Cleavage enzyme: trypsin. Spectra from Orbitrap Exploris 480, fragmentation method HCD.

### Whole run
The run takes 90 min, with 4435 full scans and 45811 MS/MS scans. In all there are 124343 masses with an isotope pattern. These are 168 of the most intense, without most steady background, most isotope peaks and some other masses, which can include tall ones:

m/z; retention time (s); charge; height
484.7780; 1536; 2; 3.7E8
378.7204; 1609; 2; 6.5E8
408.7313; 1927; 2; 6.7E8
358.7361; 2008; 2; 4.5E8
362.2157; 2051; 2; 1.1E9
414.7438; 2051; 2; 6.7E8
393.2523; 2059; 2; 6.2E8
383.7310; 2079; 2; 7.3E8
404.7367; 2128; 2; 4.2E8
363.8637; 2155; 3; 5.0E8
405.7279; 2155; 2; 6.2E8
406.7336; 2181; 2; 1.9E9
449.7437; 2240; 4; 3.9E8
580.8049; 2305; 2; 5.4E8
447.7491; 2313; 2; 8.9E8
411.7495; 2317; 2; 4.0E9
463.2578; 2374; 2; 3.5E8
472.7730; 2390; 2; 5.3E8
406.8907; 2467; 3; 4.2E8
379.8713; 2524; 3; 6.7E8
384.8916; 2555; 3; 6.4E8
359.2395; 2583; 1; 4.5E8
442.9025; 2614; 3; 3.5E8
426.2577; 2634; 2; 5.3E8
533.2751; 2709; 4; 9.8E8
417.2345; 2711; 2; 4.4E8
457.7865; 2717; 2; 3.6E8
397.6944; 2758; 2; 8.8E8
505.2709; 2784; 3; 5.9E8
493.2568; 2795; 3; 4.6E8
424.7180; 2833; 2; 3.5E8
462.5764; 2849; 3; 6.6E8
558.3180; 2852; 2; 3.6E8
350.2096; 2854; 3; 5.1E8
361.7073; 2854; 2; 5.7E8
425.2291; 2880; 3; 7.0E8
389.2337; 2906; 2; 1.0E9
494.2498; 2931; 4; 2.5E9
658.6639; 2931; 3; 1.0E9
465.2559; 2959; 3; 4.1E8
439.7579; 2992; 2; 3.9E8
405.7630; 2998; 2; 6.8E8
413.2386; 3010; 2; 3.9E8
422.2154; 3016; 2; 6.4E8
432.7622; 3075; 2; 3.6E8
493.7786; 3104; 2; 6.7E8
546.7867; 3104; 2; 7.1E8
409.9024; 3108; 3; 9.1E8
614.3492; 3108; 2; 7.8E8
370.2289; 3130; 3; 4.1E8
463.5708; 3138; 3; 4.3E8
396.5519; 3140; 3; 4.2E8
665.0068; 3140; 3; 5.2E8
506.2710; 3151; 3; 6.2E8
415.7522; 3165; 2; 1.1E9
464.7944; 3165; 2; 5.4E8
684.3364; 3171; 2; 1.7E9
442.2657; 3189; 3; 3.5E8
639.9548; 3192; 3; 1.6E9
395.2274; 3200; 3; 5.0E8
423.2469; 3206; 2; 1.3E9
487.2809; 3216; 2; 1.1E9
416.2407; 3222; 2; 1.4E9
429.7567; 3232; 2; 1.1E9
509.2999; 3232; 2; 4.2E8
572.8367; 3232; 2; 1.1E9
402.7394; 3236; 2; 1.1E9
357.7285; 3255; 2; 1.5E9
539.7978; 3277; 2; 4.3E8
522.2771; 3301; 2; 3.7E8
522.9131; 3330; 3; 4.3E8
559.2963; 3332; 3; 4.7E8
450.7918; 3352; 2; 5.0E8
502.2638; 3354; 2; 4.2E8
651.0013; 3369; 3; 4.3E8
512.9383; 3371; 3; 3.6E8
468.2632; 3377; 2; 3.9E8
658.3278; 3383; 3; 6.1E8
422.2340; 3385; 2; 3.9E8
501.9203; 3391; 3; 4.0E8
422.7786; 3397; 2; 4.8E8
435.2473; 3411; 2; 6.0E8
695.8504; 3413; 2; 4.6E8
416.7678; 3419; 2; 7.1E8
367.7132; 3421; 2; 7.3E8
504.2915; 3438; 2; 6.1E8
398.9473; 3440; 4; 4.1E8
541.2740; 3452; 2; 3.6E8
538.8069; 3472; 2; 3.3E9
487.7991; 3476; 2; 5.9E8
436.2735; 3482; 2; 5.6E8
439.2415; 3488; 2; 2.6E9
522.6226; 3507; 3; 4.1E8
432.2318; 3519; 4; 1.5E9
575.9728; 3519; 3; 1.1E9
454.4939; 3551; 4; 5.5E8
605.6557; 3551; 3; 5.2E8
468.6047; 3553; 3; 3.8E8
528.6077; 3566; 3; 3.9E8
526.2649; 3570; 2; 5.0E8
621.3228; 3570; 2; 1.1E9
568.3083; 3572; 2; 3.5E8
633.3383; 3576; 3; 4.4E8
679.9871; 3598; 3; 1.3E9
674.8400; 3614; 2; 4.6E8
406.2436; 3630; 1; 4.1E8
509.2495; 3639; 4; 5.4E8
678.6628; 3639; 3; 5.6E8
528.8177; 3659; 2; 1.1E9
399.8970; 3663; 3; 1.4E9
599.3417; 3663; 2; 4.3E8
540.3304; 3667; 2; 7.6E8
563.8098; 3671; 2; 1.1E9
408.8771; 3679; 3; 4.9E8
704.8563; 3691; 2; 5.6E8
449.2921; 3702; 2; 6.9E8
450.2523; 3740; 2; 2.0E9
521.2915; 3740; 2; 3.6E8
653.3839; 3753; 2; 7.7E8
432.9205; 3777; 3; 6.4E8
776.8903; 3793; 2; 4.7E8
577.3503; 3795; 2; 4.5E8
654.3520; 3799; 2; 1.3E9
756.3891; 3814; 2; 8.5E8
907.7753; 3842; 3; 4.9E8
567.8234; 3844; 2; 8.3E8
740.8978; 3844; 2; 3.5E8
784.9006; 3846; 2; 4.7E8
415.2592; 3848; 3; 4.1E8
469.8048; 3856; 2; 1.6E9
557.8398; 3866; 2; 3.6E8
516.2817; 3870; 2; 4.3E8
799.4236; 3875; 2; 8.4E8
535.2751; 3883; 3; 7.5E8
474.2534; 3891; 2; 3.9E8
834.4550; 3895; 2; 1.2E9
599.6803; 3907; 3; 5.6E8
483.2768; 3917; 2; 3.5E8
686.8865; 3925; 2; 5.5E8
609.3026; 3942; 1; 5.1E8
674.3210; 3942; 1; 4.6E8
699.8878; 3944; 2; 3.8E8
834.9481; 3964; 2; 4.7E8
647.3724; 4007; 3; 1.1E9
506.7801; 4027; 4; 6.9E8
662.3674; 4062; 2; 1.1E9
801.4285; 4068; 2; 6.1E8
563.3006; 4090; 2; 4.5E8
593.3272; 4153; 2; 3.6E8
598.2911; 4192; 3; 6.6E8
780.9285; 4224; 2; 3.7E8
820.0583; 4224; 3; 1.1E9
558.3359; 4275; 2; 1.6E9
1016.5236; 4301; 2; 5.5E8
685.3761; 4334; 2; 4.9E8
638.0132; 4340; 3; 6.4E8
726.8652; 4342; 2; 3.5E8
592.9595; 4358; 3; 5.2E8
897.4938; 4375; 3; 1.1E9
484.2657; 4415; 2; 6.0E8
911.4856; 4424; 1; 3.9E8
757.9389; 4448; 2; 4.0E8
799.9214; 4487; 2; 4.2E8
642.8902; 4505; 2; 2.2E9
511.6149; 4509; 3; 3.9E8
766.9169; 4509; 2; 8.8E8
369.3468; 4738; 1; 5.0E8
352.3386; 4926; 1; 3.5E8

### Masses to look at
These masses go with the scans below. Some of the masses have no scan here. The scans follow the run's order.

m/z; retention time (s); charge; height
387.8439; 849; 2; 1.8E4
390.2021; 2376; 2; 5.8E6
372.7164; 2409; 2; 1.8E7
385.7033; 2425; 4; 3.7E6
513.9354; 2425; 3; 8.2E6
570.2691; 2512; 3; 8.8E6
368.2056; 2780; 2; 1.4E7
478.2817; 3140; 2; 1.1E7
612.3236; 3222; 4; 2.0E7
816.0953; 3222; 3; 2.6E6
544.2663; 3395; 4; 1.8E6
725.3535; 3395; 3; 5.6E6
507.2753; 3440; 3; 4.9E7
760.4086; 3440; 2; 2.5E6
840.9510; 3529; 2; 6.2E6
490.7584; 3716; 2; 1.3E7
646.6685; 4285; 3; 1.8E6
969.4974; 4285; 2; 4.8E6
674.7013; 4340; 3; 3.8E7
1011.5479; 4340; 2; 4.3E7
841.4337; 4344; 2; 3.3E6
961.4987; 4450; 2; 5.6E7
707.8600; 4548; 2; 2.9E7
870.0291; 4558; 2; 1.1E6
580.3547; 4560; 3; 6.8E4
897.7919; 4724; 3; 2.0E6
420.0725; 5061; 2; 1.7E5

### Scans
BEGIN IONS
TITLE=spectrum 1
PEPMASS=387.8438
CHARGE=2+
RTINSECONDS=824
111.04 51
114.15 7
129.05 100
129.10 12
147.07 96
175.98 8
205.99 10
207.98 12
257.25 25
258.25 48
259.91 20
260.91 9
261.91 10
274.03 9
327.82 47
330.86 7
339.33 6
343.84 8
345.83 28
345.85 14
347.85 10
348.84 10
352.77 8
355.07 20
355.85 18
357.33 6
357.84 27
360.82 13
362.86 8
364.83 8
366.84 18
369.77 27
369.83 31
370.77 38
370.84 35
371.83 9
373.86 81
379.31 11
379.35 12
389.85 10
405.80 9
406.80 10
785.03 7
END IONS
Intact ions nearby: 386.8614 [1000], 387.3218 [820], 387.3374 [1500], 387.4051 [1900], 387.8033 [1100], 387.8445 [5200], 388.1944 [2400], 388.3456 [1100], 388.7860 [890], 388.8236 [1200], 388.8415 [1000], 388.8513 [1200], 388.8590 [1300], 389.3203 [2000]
Explained peaks: none made
Assignment: no confident match

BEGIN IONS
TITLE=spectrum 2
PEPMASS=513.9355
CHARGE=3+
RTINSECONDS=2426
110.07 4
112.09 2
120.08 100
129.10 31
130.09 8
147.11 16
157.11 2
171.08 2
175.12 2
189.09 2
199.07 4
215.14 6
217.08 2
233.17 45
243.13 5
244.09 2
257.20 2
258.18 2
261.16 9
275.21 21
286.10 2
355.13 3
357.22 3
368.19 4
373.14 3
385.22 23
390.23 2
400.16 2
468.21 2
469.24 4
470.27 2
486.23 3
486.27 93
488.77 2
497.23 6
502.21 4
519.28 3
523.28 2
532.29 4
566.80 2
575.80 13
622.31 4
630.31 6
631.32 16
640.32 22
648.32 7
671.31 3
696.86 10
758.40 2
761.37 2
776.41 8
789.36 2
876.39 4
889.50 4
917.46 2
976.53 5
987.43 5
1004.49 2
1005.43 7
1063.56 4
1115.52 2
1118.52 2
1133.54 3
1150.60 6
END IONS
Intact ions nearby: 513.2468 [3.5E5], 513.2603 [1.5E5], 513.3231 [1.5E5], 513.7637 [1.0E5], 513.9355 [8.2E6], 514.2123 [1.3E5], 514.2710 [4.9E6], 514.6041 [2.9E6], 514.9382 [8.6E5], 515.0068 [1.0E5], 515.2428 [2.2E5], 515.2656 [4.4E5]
Explained peaks: y1 147.11 | y2 275.21 | y3 390.23 | y4 519.28 | y5 648.32 | y6 776.41 | y7 889.50 | y8 976.53 | y8²⁺ 488.77 | y9 1063.56 | y9²⁺ 532.29 | y10 1150.60 | y10²⁺ 575.80 | y11²⁺ 640.32 | y12²⁺ 696.86 | b2 261.16 | y1-H2O 129.10 | y1-NH3 130.09 | y2-H2O 257.20 | y2-NH3 258.18 | y5-H2O 630.31 | y6-H2O 758.40 | y9-H2O²⁺ 523.28 | y10-H2O²⁺ 566.80 | y11-H2O²⁺ 631.32 | b9-NH3 1004.49 | b10-NH3 1133.54 | a2 233.17 | int(ES-CO) 189.09 | int(ES-H2O) 199.07 | int(LE-CO) 215.14 | int(ES) 217.08 | int(LE) 243.13 | int(KEED) 502.21 | imm. F 120.08
Assignment: FLESSSLKEEDKK
Confidence in the match: almost certain

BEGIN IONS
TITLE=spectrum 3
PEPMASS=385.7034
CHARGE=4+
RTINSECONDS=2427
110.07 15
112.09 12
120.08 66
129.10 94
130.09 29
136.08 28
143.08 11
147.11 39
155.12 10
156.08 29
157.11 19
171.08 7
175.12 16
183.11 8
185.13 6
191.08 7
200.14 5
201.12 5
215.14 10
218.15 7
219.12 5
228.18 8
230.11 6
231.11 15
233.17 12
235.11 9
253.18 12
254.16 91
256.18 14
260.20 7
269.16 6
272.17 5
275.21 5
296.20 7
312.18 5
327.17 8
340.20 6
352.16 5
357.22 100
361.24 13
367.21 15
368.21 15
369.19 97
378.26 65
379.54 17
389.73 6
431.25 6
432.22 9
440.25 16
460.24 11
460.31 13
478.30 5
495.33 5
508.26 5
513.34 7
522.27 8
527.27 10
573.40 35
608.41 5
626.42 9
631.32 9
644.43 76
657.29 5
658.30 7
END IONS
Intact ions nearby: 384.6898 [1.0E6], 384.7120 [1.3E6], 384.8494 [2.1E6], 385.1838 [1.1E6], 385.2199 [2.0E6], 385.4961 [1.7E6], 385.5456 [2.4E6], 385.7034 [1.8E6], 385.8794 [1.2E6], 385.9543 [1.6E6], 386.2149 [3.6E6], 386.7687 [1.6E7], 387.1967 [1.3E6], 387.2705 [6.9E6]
Explained peaks: y1 147.11 | y2 275.21 | y1-H2O 129.10 | y1-NH3 130.09 | y11-H2O²⁺ 631.32 | a2 233.17 | imm. F 120.08
Assignment: FLESSSLKEEDKK
Confidence in the match: about even

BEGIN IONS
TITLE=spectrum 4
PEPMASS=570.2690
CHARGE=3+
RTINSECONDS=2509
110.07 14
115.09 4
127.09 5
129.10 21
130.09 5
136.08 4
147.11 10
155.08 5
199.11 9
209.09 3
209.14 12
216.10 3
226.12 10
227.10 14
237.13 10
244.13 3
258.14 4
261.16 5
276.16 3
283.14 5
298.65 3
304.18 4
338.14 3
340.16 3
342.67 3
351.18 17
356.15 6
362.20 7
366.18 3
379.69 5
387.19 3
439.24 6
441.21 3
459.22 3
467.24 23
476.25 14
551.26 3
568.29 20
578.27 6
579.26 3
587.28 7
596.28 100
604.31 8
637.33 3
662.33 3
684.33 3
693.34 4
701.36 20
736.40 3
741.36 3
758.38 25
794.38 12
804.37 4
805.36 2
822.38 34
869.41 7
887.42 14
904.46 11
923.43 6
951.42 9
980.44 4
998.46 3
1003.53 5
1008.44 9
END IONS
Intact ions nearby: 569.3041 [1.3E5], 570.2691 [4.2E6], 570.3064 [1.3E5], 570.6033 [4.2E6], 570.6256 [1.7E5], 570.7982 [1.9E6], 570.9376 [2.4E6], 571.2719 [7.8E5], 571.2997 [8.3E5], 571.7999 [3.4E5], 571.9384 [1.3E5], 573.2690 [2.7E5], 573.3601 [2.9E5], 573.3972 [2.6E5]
Explained peaks: none made
Assignment: not identified
Part of the spectrum fits: HVEISAVEEK/2 at m/z 570.80, with y1 147.11 | b2 237.13 | y2 276.16 | b3 366.18 | b6 637.33 | y6 662.33 | b7 736.40 | y8 904.46 | y9 1003.53

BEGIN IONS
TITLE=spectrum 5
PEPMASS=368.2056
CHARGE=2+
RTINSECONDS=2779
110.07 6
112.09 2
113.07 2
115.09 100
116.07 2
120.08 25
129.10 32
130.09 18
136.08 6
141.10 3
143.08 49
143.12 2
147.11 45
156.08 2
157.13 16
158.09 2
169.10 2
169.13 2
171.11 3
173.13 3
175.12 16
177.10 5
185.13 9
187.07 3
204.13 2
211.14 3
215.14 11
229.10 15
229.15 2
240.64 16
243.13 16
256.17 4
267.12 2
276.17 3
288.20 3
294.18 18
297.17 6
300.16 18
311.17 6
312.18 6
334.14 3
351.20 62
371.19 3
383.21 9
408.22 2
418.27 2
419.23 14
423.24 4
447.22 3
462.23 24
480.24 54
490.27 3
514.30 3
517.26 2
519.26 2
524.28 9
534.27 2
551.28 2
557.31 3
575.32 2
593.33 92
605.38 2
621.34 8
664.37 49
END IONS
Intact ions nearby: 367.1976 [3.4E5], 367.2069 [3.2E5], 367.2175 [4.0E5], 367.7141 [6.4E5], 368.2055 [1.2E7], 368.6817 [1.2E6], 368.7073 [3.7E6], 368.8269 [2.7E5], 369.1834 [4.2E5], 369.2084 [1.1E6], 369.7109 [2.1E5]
Explained peaks: y1 147.11 | y2 294.18 | y3 351.20 | y4 480.24 | y5 593.33 | y5²⁺ 297.17 | y6 664.37 | b2 143.08 | b3 256.17 | y1-H2O 129.10 | y1-NH3 130.09 | y2-H2O 276.17 | y4-H2O 462.23 | y5-H2O 575.32 | a2 115.09 | int(AL-CO) 157.13 | int(AL) 185.13 | int(EG) 187.07 | int(LE-CO) 215.14 | int(LE) 243.13 | int(LEG) 300.16 | int(EGF) 334.14 | int(ALEG) 371.19 | int(LEGF) 447.22 | imm. F 120.08
Assignment: AALEGFK
Confidence in the match: almost certain

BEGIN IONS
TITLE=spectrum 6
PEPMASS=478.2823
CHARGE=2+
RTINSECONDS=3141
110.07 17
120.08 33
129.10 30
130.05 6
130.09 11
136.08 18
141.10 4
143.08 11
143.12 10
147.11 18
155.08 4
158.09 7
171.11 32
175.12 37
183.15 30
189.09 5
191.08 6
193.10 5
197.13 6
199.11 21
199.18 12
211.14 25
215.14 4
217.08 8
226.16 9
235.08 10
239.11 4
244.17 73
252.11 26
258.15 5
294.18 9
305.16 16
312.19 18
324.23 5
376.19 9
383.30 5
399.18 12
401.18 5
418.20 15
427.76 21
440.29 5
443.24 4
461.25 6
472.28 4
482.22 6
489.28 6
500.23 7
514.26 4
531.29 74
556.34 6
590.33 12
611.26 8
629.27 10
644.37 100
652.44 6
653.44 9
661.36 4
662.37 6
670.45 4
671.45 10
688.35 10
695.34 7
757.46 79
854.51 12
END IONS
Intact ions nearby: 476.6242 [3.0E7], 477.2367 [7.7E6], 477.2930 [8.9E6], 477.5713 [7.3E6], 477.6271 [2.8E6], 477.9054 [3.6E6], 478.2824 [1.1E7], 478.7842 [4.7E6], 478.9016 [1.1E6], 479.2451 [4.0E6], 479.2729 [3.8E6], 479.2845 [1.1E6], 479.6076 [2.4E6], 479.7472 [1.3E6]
Explained peaks: y1 175.12 | y3 418.20 | y4 531.29 | y5 644.37 | y6 757.46 | y7 854.51 | y7²⁺ 427.76 | b2 199.11 | b3 312.19 | y1-NH3 158.09 | y3-NH3 401.18 | y4-NH3 514.26 | b3-H2O 294.18 | a2 171.11 | int(PL-CO) 183.15 | int(PL) 211.14 | int(PLI) 324.23
Assignment: TPLILNER
Confidence in the match: almost certain
Apparently also in the isolation window: NHFTELSEIDPK/3 at m/z 477.24, with y1 147.11 | y2 244.17 | b2 252.11 | b3 399.18 | y4 472.28 | b4 500.23 | b5 629.27 | y6 688.35

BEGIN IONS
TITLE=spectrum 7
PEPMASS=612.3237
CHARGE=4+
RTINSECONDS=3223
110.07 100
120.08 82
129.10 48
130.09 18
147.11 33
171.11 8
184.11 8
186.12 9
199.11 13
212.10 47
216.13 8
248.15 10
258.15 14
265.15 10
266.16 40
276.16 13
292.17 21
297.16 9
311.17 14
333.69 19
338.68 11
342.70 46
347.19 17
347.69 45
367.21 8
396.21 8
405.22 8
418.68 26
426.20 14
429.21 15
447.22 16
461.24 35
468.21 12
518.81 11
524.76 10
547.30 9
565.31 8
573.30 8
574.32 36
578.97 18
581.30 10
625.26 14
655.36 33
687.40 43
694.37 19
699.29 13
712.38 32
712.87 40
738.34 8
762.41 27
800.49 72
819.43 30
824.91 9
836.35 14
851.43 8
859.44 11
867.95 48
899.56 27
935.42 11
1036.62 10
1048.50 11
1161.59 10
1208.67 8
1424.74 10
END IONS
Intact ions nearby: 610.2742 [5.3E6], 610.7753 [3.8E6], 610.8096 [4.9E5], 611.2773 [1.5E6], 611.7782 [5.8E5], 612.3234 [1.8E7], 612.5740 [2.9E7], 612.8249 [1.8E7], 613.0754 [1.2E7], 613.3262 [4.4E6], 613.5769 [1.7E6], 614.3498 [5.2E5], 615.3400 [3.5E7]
Explained peaks: y1 147.11 | y2 276.16 | y3 347.19 | y4 461.24 | y5 574.32 | y6 687.40 | y7 800.49 | y8 899.56 | y9 1036.62 | y9²⁺ 518.81 | y11 1208.67 | y12²⁺ 655.36 | y13 1424.74 | y13²⁺ 712.87 | y14²⁺ 762.41 | y15²⁺ 819.43 | y16²⁺ 867.95 | y16³⁺ 578.97 | b2 266.16 | b6 712.38 | b7²⁺ 405.22 | y1-H2O 129.10 | y1-NH3 130.09 | y2-H2O 258.15 | y16-NH3²⁺ 859.44 | b2-H2O 248.15 | b5-H2O²⁺ 297.16 | b6-H2O 694.37 | b6-H2O²⁺ 347.69 | b7-H2O²⁺ 396.21 | int(PT-CO) 171.11 | int(PN-CO) 184.11 | int(PT) 199.11 | int(PN) 212.10 | int(PNV) 311.17 | int(PNVD) 426.20 | int(PTFT) 447.22 | imm. H 110.07 | imm. F 120.08
Assignment: HKPTFTPNVDTGDHVIIINAEK
Confidence in the match: almost certain

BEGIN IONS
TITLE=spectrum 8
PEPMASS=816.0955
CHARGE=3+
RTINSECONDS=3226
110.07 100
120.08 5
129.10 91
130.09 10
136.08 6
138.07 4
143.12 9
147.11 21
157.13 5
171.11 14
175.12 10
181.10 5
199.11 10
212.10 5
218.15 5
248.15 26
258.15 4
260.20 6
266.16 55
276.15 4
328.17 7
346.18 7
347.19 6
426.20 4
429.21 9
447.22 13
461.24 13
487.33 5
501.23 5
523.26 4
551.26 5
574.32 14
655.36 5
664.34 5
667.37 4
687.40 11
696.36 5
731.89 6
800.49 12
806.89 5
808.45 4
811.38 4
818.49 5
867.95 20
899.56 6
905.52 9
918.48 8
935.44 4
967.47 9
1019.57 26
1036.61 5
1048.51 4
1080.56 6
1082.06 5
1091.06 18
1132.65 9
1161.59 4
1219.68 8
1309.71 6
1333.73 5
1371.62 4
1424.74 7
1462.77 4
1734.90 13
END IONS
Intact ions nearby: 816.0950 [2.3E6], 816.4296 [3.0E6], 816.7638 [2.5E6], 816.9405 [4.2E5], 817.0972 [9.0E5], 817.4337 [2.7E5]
Same neutral mass as scan 7, in a different charge state and at about the same time. Recurring here: that scan's y5, y6, y7, y8, y9, y12²⁺, y13 and y16²⁺.
Explained peaks: y1 147.11 | y2 276.15 | y3 347.19 | y4 461.24 | y5 574.32 | y6 687.40 | y7 800.49 | y8 899.56 | y9 1036.61 | y12 1309.71 | y12²⁺ 655.36 | y13 1424.74 | y16 1734.90 | y16²⁺ 867.95 | y17²⁺ 918.48 | y20²⁺ 1091.06 | b2 266.16 | y1-H2O 129.10 | y1-NH3 130.09 | y2-H2O 258.15 | y20-H2O²⁺ 1082.06 | b2-H2O 248.15 | int(PT-CO) 171.11 | int(PT-H2O) 181.10 | int(PT) 199.11 | int(PN) 212.10 | int(PTF-H2O) 328.17 | int(PTF) 346.18 | int(PNVD) 426.20 | int(PTFT) 447.22 | imm. H 110.07 | imm. F 120.08
Assignment: HKPTFTPNVDTGDHVIIINAEK
Confidence in the match: almost certain

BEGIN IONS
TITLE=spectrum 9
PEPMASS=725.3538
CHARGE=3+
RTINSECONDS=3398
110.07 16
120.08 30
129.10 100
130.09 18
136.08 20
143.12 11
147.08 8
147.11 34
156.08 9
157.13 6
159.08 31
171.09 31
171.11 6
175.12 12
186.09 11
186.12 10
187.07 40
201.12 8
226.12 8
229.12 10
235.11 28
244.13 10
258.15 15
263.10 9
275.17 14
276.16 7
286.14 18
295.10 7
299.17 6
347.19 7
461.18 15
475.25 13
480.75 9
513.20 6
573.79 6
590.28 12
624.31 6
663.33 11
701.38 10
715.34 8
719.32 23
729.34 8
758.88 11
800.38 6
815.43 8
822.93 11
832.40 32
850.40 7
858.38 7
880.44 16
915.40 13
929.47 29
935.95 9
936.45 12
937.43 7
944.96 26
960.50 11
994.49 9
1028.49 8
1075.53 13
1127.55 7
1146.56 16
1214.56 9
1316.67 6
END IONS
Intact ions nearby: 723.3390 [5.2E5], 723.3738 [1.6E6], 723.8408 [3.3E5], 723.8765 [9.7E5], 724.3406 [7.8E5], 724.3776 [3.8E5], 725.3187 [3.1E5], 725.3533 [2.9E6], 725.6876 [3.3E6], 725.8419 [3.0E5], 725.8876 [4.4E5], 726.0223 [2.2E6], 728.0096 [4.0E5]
Explained peaks: y1 147.11 | y2 276.16 | y3 347.19 | y4 475.25 | y5 590.28 | y6 719.32 | y7 832.40 | y8 960.50 | y8²⁺ 480.75 | y9 1075.53 | y10 1146.56 | y10²⁺ 573.79 | y12 1316.67 | y14²⁺ 758.88 | y15²⁺ 822.93 | y16²⁺ 880.44 | y17²⁺ 944.96 | y18²⁺ 994.49 | y18³⁺ 663.33 | b2 187.07 | b3 286.14 | b7 729.34 | b8 858.38 | b9 915.40 | b10 1028.49 | b12 1214.56 | b16²⁺ 850.40 | y1-H2O 129.10 | y1-NH3 130.09 | y17-H2O²⁺ 935.95 | y17-NH3²⁺ 936.45 | a2 159.08 | a3 258.15 | int(AV-CO) 143.12 | int(AV) 171.11 | int(VE-CO) 201.12 | int(VE) 229.12 | int(DK) 244.13
Assignment: DAVEDKAEGIADKLEDQAEK
Confidence in the match: almost certain

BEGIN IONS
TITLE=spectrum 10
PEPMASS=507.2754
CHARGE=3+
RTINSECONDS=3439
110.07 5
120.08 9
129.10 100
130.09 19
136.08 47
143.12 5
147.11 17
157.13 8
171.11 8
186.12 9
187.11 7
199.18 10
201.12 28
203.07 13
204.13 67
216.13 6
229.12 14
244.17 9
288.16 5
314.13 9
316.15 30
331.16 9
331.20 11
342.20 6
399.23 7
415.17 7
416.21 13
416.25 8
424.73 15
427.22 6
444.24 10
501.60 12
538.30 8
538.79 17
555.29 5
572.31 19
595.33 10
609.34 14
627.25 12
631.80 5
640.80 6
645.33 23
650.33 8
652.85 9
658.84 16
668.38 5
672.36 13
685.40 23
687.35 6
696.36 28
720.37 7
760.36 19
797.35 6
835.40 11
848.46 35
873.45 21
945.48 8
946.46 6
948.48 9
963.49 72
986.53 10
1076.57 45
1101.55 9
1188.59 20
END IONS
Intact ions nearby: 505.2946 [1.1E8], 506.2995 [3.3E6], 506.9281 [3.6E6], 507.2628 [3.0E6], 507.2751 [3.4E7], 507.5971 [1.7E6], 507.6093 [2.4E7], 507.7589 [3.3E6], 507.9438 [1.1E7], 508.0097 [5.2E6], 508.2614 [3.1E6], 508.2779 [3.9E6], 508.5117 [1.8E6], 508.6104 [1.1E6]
Explained peaks: y1 147.11 | y2 204.13 | y4 416.21 | y5 572.31 | y6 685.40 | y7 848.46 | y7²⁺ 424.73 | y8 963.49 | y9 1076.57 | y9²⁺ 538.79 | y10²⁺ 595.33 | y11²⁺ 652.85 | y12²⁺ 696.36 | b2 216.13 | b3 331.16 | b4 444.24 | b6 672.36 | b11²⁺ 658.84 | b12²⁺ 687.35 | y1-H2O 129.10 | y1-NH3 130.09 | y2-H2O 186.12 | y2-NH3 187.11 | y5-NH3 555.29 | y6-NH3 668.38 | y8-H2O 945.48 | y8-NH3 946.46 | b3-NH3 314.13 | b4-NH3 427.22 | b11-NH3²⁺ 650.33 | a4 416.25 | precursor-NH3³⁺ 501.60 | int(DI-CO) 201.12 | int(SD) 203.07 | int(DI) 229.12 | int(SDI) 316.15 | int(DIL) 342.20 | imm. Y 136.08
Assignment: KSDILDYLRPDGK
Confidence in the match: almost certain

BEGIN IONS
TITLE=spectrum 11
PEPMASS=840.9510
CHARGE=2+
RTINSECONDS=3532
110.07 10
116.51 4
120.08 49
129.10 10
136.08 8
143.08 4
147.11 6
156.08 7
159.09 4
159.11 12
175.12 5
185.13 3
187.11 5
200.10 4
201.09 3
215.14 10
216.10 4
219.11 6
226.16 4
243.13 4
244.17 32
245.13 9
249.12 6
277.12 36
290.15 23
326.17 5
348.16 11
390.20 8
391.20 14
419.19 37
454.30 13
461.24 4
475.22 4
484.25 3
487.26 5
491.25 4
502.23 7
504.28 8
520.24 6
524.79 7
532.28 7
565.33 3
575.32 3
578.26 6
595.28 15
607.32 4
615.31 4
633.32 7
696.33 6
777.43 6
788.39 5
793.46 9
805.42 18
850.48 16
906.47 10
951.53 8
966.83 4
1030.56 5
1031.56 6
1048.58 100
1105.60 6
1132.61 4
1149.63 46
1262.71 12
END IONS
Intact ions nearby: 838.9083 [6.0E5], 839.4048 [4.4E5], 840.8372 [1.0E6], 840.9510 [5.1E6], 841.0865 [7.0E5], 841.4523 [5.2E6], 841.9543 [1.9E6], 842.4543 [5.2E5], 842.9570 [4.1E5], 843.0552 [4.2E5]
Explained peaks: y1 147.11 | y2 244.17 | y4 454.30 | y7 793.46 | y8 850.48 | y9 951.53 | y10 1048.58 | y10²⁺ 524.79 | y11 1149.63 | y11²⁺ 575.32 | y12 1262.71 | b2 143.08 | b3 290.15 | b4 419.19 | b5 532.28 | b6 633.32 | y1-H2O 129.10 | y2-H2O 226.16 | y5-NH3 565.33 | y10-H2O 1030.56 | y10-NH3 1031.56 | y11-NH3 1132.61 | b6-H2O 615.31 | a4 391.20 | a5 504.28 | int(IT) 215.14 | int(AF) 219.11 | int(EI) 243.13 | int(FE-CO) 249.12 | int(FE) 277.12 | int(AFE) 348.16 | int(FEI) 390.20 | int(AFEI) 461.24 | int(FEIT) 491.25 | int(PTGPNQ) 595.28 | imm. F 120.08
Assignment: AAFEITPTGPNQPIPK
Confidence in the match: almost certain

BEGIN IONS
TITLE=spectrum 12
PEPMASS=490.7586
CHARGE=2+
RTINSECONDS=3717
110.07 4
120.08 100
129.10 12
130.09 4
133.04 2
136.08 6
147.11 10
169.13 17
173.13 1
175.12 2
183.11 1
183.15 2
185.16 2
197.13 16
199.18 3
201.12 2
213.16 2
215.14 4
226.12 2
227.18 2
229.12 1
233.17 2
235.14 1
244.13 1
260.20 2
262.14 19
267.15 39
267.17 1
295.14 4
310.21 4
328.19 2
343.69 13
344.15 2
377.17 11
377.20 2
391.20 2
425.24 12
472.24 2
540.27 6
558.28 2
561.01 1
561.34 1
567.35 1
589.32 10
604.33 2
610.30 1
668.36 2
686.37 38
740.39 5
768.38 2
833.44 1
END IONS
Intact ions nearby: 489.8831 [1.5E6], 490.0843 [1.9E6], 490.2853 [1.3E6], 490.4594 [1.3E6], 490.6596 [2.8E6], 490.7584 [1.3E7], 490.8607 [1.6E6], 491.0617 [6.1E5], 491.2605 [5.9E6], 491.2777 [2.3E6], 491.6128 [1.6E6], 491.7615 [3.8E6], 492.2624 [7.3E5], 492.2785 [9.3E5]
Explained peaks: y1 147.11 | y2 262.14 | y3 377.17 | y5 589.32 | y6 686.37 | y6²⁺ 343.69 | y7 833.44 | b2 295.14 | y1-H2O 129.10 | y1-NH3 130.09 | y2-H2O 244.13 | y4-H2O 472.24 | y6-H2O 668.36 | a2 267.15 | int(PV-CO) 169.13 | int(VL-CO) 185.16 | int(PV) 197.13 | int(LD-CO) 201.12 | int(VL) 213.16 | int(LD) 229.12 | int(PVL) 310.21 | int(VLD) 328.19 | int(LDD) 344.15 | int(PVLD) 425.24 | int(PVLDD) 540.27 | imm. F 120.08
Assignment: FFPVLDDK
Confidence in the match: highly likely

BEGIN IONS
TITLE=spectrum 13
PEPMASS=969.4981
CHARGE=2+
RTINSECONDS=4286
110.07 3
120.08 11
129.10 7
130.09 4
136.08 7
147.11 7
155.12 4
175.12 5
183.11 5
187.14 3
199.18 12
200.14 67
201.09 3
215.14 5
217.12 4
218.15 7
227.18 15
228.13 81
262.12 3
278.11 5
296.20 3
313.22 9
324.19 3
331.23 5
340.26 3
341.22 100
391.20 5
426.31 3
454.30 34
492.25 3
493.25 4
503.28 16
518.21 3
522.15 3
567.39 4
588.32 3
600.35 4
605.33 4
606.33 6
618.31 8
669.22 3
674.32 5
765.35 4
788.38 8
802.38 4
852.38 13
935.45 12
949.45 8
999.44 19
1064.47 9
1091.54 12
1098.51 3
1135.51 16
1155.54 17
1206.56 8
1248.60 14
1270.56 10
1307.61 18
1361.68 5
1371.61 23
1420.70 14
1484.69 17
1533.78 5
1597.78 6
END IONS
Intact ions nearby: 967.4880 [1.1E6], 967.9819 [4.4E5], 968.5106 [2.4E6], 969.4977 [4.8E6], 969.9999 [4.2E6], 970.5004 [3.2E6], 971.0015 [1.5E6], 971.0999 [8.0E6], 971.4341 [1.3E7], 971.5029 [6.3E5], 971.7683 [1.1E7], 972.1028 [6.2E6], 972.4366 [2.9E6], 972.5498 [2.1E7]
Explained peaks: y1 147.11 | y2 218.15 | y3 331.23 | y5 503.28 | y6 618.31 | y7 765.35 | y8 852.38 | y9 999.44 | y10 1098.51 | y11 1155.54 | y12 1270.56 | y13 1371.61 | y14 1484.69 | y15 1597.78 | b2 228.13 | b3 341.22 | b4 454.30 | b5 567.39 | y1-H2O 129.10 | y1-NH3 130.09 | y8-CH4SO 788.38 | y9-CH4SO 935.45 | y11-CH4SO 1091.54 | y12-CH4SO 1206.56 | y13-CH4SO 1307.61 | y14-CH4SO 1420.70 | y15-CH4SO 1533.78 | b3-NH3 324.19 | a2 200.14 | a3 313.22 | a4 426.31 | int(IT-CO) 187.14 | int(IL-CO) 199.18 | int(IT) 215.14 | int(IL) 227.18 | int(ILI) 340.26 | int(GVFS) 391.20 | imm. F 120.08
Assignment: NILIITDGVFSM(+15.99)DGDIAK
Confidence in the match: almost certain

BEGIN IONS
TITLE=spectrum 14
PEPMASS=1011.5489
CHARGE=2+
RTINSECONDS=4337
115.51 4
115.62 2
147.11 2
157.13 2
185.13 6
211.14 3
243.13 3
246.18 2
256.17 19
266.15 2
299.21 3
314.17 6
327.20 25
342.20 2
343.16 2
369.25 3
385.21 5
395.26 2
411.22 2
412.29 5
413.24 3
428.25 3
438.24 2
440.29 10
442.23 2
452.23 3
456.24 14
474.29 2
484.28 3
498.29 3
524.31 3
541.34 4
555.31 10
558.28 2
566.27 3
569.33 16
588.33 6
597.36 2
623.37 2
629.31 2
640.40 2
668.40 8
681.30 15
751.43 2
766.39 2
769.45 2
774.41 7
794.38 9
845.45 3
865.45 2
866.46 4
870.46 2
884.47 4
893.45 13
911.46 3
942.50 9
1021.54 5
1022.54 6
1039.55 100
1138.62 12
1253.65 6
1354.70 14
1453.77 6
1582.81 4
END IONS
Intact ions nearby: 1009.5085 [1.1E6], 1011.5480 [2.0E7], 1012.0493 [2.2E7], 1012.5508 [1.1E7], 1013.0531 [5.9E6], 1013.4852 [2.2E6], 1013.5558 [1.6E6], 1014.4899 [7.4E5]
Explained peaks: y1 147.11 | y2 246.18 | y4 474.29 | y5 588.33 | y6 774.41 | y7 845.45 | y8 942.50 | y9 1039.55 | y10 1138.62 | y11 1253.65 | y12 1354.70 | y13 1453.77 | y14 1582.81 | b3 256.17 | b4 327.20 | b5 440.29 | b6 569.33 | b7 668.40 | b8 769.45 | b9 884.47 | y9-H2O 1021.54 | y9-NH3 1022.54 | b8-H2O 751.43 | b9-H2O 866.46 | a4 299.21 | a5 412.29 | a6 541.34 | a7 640.40 | int(AI-CO) 157.13 | int(AI) 185.13 | int(LE) 243.13 | int(PPA) 266.15 | int(ALE) 314.17 | int(LEV) 342.20 | int(NDI) 343.16 | int(AIAL) 369.25 | int(ALEV) 413.24 | int(NDIV) 442.23 | int(PPAW) 452.23 | int(PPAWN) 566.27 | int(PPAWND) 681.30
Assignment: AAIALEVTDVPPAWNDIVK
Confidence in the match: almost certain

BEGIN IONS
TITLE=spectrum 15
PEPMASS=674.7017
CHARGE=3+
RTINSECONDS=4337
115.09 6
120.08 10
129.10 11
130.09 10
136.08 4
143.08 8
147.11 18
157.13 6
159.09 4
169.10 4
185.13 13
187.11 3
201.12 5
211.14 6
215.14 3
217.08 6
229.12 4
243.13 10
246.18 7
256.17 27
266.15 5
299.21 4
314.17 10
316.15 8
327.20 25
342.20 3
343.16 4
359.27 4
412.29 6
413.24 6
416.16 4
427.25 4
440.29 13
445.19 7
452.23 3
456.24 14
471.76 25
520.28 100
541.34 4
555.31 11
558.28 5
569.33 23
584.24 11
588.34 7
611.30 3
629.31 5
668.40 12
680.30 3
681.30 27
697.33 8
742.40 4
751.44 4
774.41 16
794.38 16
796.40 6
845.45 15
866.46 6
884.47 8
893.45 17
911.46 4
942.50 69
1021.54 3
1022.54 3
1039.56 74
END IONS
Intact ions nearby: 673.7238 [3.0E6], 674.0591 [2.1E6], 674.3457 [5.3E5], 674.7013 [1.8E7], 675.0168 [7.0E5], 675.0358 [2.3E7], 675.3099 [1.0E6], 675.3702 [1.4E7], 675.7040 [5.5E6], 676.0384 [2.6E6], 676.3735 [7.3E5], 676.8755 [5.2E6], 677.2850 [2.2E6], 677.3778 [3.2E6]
Same neutral mass as scan 14, in a different charge state and at about the same time. Shared peaks include scan 14's b9, y1, y2, y5, y6, y7, y8 and y9.
Explained peaks: y1 147.11 | y2 246.18 | y3 359.27 | y5 588.34 | y6 774.41 | y7 845.45 | y8 942.50 | y8²⁺ 471.76 | y9 1039.56 | y9²⁺ 520.28 | b2 143.08 | b3 256.17 | b4 327.20 | b5 440.29 | b6 569.33 | b7 668.40 | b9 884.47 | y1-H2O 129.10 | y1-NH3 130.09 | y9-H2O 1021.54 | y9-NH3 1022.54 | b8-H2O 751.44 | b9-H2O 866.46 | a2 115.09 | a4 299.21 | a5 412.29 | a6 541.34 | int(AI-CO) 157.13 | int(PA) 169.10 | int(AI) 185.13 | int(VT) 201.12 | int(LE-CO) 215.14 | int(TD) 217.08 | int(EV) 229.12 | int(LE) 243.13 | int(PPA) 266.15 | int(ALE) 314.17 | int(VTD) 316.15 | int(LEV) 342.20 | int(NDI) 343.16 | int(ALEV) 413.24 | int(WND) 416.16 | int(IALE) 427.25 | int(EVTD) 445.19 | int(PPAW) 452.23 | int(PAWND) 584.24 | int(PPAWND) 681.30 | int(PAWNDI) 697.33 | imm. W 159.09
Assignment: AAIALEVTDVPPAWNDIVK
Confidence in the match: almost certain

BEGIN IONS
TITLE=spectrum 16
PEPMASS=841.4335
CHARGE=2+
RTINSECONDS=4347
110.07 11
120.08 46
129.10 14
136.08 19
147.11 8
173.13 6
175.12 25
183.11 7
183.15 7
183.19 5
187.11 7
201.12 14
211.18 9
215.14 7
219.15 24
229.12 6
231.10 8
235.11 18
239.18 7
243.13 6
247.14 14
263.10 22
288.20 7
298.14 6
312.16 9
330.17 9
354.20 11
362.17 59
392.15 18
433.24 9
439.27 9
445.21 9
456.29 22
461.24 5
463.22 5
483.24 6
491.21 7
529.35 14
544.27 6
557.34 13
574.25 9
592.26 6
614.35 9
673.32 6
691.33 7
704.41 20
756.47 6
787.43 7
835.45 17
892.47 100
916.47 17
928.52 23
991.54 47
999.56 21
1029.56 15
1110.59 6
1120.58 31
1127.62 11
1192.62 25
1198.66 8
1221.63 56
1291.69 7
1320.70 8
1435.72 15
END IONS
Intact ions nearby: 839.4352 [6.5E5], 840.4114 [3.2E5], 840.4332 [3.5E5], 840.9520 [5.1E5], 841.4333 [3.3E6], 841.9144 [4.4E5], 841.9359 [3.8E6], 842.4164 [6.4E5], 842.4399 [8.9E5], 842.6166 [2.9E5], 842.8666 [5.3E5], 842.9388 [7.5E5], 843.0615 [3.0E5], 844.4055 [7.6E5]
Explained peaks: y1 175.12 | y2 288.20 | y4 456.29 | y5 557.34 | y6 704.41 | y7 835.45 | y8 892.47 | y9 991.54 | y10 1120.58 | y11 1221.63 | y12 1320.70 | y13 1435.72 | b2 247.14 | b3 362.17 | b4 461.24 | b6 691.33 | y4-NH3 439.27 | b6-H2O 673.32 | a2 219.15 | a4 433.24 | int(VT-CO) 173.13 | int(VT-H2O) 183.11 | int(VT) 201.12 | int(EV) 229.12 | int(TE) 231.10 | int(FD-CO) 235.11 | int(FD) 263.10 | int(VTE-H2O) 312.16 | int(VTE) 330.17 | int(FDVT) 463.22 | imm. F 120.08
Assignment: VFDVTEVGMFTPALR
Confidence in the match: almost certain

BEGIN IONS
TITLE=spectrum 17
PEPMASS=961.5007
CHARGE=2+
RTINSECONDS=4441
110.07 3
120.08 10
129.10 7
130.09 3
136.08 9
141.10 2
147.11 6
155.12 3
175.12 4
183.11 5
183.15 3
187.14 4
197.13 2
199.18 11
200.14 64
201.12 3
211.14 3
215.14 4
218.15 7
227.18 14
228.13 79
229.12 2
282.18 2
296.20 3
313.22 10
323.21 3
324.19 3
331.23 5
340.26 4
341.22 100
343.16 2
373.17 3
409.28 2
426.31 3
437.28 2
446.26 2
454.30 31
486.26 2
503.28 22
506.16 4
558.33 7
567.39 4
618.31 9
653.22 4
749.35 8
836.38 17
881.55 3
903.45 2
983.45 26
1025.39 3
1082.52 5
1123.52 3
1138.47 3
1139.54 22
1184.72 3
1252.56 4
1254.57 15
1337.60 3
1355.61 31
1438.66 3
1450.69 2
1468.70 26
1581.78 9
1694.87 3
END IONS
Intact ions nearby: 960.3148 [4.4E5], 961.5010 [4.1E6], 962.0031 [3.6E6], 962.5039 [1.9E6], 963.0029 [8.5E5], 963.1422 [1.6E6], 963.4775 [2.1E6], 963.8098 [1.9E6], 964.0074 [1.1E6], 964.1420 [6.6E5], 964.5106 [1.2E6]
Against scan 13, this peptide measures about 15.99 Da lighter. Shared peaks include that scan's b3, b4, b5, y1, y2, y3, y5 and y6. Moved by the same mass: that scan's y7 to 749.35, y8 to 836.38, y9 to 983.45, y10 to 1082.52, y11 to 1139.54.
Explained peaks: y1 147.11 | y2 218.15 | y3 331.23 | y4 446.26 | y5 503.28 | y6 618.31 | y7 749.35 | y8 836.38 | y9 983.45 | y10 1082.52 | y11 1139.54 | y12 1254.57 | y13 1355.61 | y14 1468.70 | y15 1581.78 | y16 1694.87 | b2 228.13 | b3 341.22 | b4 454.30 | b5 567.39 | y1-H2O 129.10 | y1-NH3 130.09 | y2-NH3 201.12 | y5-NH3 486.26 | y13-H2O 1337.60 | y14-H2O 1450.69 | b3-H2O 323.21 | b3-NH3 324.19 | b4-NH3 437.28 | a2 200.14 | a3 313.22 | a4 426.31 | int(IT-CO) 187.14 | int(IT-H2O) 197.13 | int(IL-CO) 199.18 | int(IT) 215.14 | int(IL) 227.18 | int(ILI) 340.26 | int(TDGV) 373.17 | imm. F 120.08
Assignment: NILIITDGVFSMDGDIAK
Confidence in the match: almost certain
Apparently also in the isolation window: DLNAASVEAAMSMVEGTAR/2 at m/z 961.95, with y1 175.12 | b2 229.12 | b3 343.16 | y11 1123.52 | y12 1252.56 | y14 1438.66

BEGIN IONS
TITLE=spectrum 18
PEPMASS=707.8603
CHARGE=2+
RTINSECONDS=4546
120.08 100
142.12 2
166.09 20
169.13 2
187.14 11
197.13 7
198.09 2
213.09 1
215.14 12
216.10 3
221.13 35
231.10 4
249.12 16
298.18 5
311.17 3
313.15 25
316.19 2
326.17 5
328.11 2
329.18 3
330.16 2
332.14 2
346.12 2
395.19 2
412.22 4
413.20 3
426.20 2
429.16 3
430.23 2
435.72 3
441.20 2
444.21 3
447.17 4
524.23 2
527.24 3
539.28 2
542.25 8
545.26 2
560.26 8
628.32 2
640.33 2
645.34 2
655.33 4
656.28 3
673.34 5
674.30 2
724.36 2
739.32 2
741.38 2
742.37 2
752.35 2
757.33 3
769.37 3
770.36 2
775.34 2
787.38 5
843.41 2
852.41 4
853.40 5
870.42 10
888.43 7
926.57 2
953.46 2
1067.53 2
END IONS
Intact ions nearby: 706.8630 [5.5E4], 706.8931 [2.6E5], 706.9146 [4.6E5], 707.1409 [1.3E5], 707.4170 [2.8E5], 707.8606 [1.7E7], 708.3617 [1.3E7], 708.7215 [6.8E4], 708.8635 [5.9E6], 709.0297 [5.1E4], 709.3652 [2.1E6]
Explained peaks: y1 166.09 | y2 313.15 | b2 215.14 | b5 560.26 | b6 673.34 | b7 787.38 | b8 888.43 | y8-NH3 953.46 | b2-H2O 197.13 | b3-H2O 326.17 | b5-H2O 542.25 | b6-H2O 655.33 | b7-H2O 769.37 | b7-NH3 770.36 | b8-H2O 870.42 | a2 187.14 | a3 316.19 | a6 645.34 | int(NT-H2O) 198.09 | int(TE-H2O) 213.09 | int(NT) 216.10 | int(TF-CO) 221.13 | int(TE) 231.10 | int(TF) 249.12 | int(LNT-H2O) 311.17 | int(ETD-H2O) 328.11 | int(LNT) 329.18 | int(TDL) 330.16 | int(TET) 332.14 | int(ETD) 346.12 | int(NTIT) 430.23 | int(TDLN) 444.21 | int(TETD) 447.17 | imm. F 120.08
Assignment: LTETDLNTITFF
Confidence in the match: almost certain

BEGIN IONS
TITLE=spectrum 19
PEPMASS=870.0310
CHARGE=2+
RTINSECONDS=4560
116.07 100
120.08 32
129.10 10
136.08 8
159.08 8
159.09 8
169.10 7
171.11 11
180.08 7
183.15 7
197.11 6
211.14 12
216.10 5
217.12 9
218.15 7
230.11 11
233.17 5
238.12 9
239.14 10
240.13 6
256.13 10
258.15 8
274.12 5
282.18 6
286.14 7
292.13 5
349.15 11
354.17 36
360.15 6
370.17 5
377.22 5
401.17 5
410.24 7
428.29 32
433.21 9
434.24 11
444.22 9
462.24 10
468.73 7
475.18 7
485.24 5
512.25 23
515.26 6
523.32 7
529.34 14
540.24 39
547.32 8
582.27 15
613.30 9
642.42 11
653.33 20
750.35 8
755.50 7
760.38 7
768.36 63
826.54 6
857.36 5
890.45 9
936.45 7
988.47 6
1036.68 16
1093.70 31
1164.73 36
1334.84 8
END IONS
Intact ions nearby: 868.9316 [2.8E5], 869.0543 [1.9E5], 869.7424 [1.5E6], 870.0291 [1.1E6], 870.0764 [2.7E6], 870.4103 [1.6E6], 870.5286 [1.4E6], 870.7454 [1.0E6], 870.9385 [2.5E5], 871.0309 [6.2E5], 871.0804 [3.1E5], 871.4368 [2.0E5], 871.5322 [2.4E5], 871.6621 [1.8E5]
Explained peaks: y2 218.15 | y4 428.29 | y5 529.34 | y6 642.42 | y7 755.50 | y8 826.54 | y10 1036.68 | y11 1093.70 | y12 1164.73 | y14 1334.84 | b2 171.11 | b3 258.15 | b5 462.24 | y1-H2O 129.10 | b3-H2O 240.13 | b5-H2O 444.22 | a5 434.24 | int(GSF-H2O) 274.12 | int(PLA) 282.18 | int(GSF) 292.13 | int(GSFG) 349.15 | imm. F 120.08
Assignment: IGSFGIAGPLAIITPIAK
Confidence in the match: almost certain

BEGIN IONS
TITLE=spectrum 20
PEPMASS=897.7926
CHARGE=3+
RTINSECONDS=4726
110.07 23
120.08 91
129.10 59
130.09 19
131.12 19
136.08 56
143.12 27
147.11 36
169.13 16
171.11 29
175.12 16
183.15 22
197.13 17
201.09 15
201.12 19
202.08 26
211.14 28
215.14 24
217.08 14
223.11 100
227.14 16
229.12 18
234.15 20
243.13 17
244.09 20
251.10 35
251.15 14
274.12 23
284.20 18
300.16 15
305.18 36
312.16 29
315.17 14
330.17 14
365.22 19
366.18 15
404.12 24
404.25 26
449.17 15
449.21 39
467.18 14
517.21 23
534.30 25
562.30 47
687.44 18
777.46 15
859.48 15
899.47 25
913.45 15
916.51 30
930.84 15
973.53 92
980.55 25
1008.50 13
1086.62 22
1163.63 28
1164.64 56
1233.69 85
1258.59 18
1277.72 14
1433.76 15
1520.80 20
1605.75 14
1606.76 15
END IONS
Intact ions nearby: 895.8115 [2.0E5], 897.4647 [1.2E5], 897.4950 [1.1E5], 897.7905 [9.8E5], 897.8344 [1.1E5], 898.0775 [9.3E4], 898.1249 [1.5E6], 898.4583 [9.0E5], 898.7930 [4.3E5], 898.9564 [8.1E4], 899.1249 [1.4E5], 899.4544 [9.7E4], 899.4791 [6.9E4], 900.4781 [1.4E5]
Explained peaks: y1 147.11 | y2 234.15 | y3 305.18 | y4 404.25 | y7 687.44 | y9 859.48 | y10 916.51 | y11 973.53 | y12 1086.62 | y15 1433.76 | b2 251.10 | b4 467.18 | b11 1258.59 | b14 1605.75 | y1-H2O 129.10 | y1-NH3 130.09 | y10-NH3 899.47 | b4-H2O 449.17 | a2 223.11 | int(AV-CO) 143.12 | int(AV) 171.11 | int(EA) 201.09 | int(VE-CO) 201.12 | int(EL-CO) 215.14 | int(SE) 217.08 | int(VE) 229.12 | int(EL) 243.13 | int(HI) 251.15 | int(GLL) 284.20 | int(EAV) 300.16 | int(SEL-H2O) 312.16 | int(SEL) 330.17 | int(VEH) 366.18 | imm. H 110.07 | imm. F 120.08 | imm. Y 136.08 | b14 iso1 1606.76
Assignment: SYSELEAVEHIFAELGGGDGLLVASK
Confidence in the match: highly likely

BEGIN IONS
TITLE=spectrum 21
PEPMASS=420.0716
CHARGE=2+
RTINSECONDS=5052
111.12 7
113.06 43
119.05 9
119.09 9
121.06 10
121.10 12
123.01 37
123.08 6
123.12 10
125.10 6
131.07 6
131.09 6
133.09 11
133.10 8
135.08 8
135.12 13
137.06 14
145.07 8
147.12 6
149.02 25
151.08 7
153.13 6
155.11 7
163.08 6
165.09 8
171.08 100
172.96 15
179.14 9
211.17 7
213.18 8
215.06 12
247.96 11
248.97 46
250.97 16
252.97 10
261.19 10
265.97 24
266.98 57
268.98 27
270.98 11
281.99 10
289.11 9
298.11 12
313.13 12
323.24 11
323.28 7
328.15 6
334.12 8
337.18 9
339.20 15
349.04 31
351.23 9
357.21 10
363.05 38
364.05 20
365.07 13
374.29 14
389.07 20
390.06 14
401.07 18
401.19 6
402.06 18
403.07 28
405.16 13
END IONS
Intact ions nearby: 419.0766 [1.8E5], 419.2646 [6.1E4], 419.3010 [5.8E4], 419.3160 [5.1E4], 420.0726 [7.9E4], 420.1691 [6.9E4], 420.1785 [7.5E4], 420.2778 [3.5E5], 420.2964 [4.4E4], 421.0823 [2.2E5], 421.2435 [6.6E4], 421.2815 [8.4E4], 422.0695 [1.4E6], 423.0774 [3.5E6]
Explained peaks: none made
Assignment: no confident match

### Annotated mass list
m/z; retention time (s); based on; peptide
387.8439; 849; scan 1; unlabelled
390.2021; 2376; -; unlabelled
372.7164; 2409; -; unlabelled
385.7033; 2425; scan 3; FLESSSLKEEDKK (uncertain)
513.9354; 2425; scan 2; FLESSSLKEEDKK
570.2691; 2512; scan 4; unlabelled
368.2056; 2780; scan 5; AALEGFK
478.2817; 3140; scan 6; TPLILNER
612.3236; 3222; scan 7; HKPTFTPNVDTGDHVIIINAEK
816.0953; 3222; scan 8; HKPTFTPNVDTGDHVIIINAEK
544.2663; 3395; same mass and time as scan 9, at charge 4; DAVEDKAEGIADKLEDQAEK
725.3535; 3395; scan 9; DAVEDKAEGIADKLEDQAEK
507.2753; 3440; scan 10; KSDILDYLRPDGK
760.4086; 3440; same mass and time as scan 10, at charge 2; KSDILDYLRPDGK
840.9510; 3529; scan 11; AAFEITPTGPNQPIPK
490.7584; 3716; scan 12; FFPVLDDK
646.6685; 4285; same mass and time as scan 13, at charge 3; NILIITDGVFSM(+15.99)DGDIAK
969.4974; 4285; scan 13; NILIITDGVFSM(+15.99)DGDIAK
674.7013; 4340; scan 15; AAIALEVTDVPPAWNDIVK
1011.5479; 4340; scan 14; AAIALEVTDVPPAWNDIVK
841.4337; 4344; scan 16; VFDVTEVGMFTPALR
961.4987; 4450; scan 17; NILIITDGVFSMDGDIAK
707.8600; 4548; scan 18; LTETDLNTITFF
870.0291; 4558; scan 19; IGSFGIAGPLAIITPIAK
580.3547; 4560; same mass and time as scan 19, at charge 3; IGSFGIAGPLAIITPIAK
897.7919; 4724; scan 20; SYSELEAVEHIFAELGGGDGLLVASK
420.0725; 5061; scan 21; unlabelled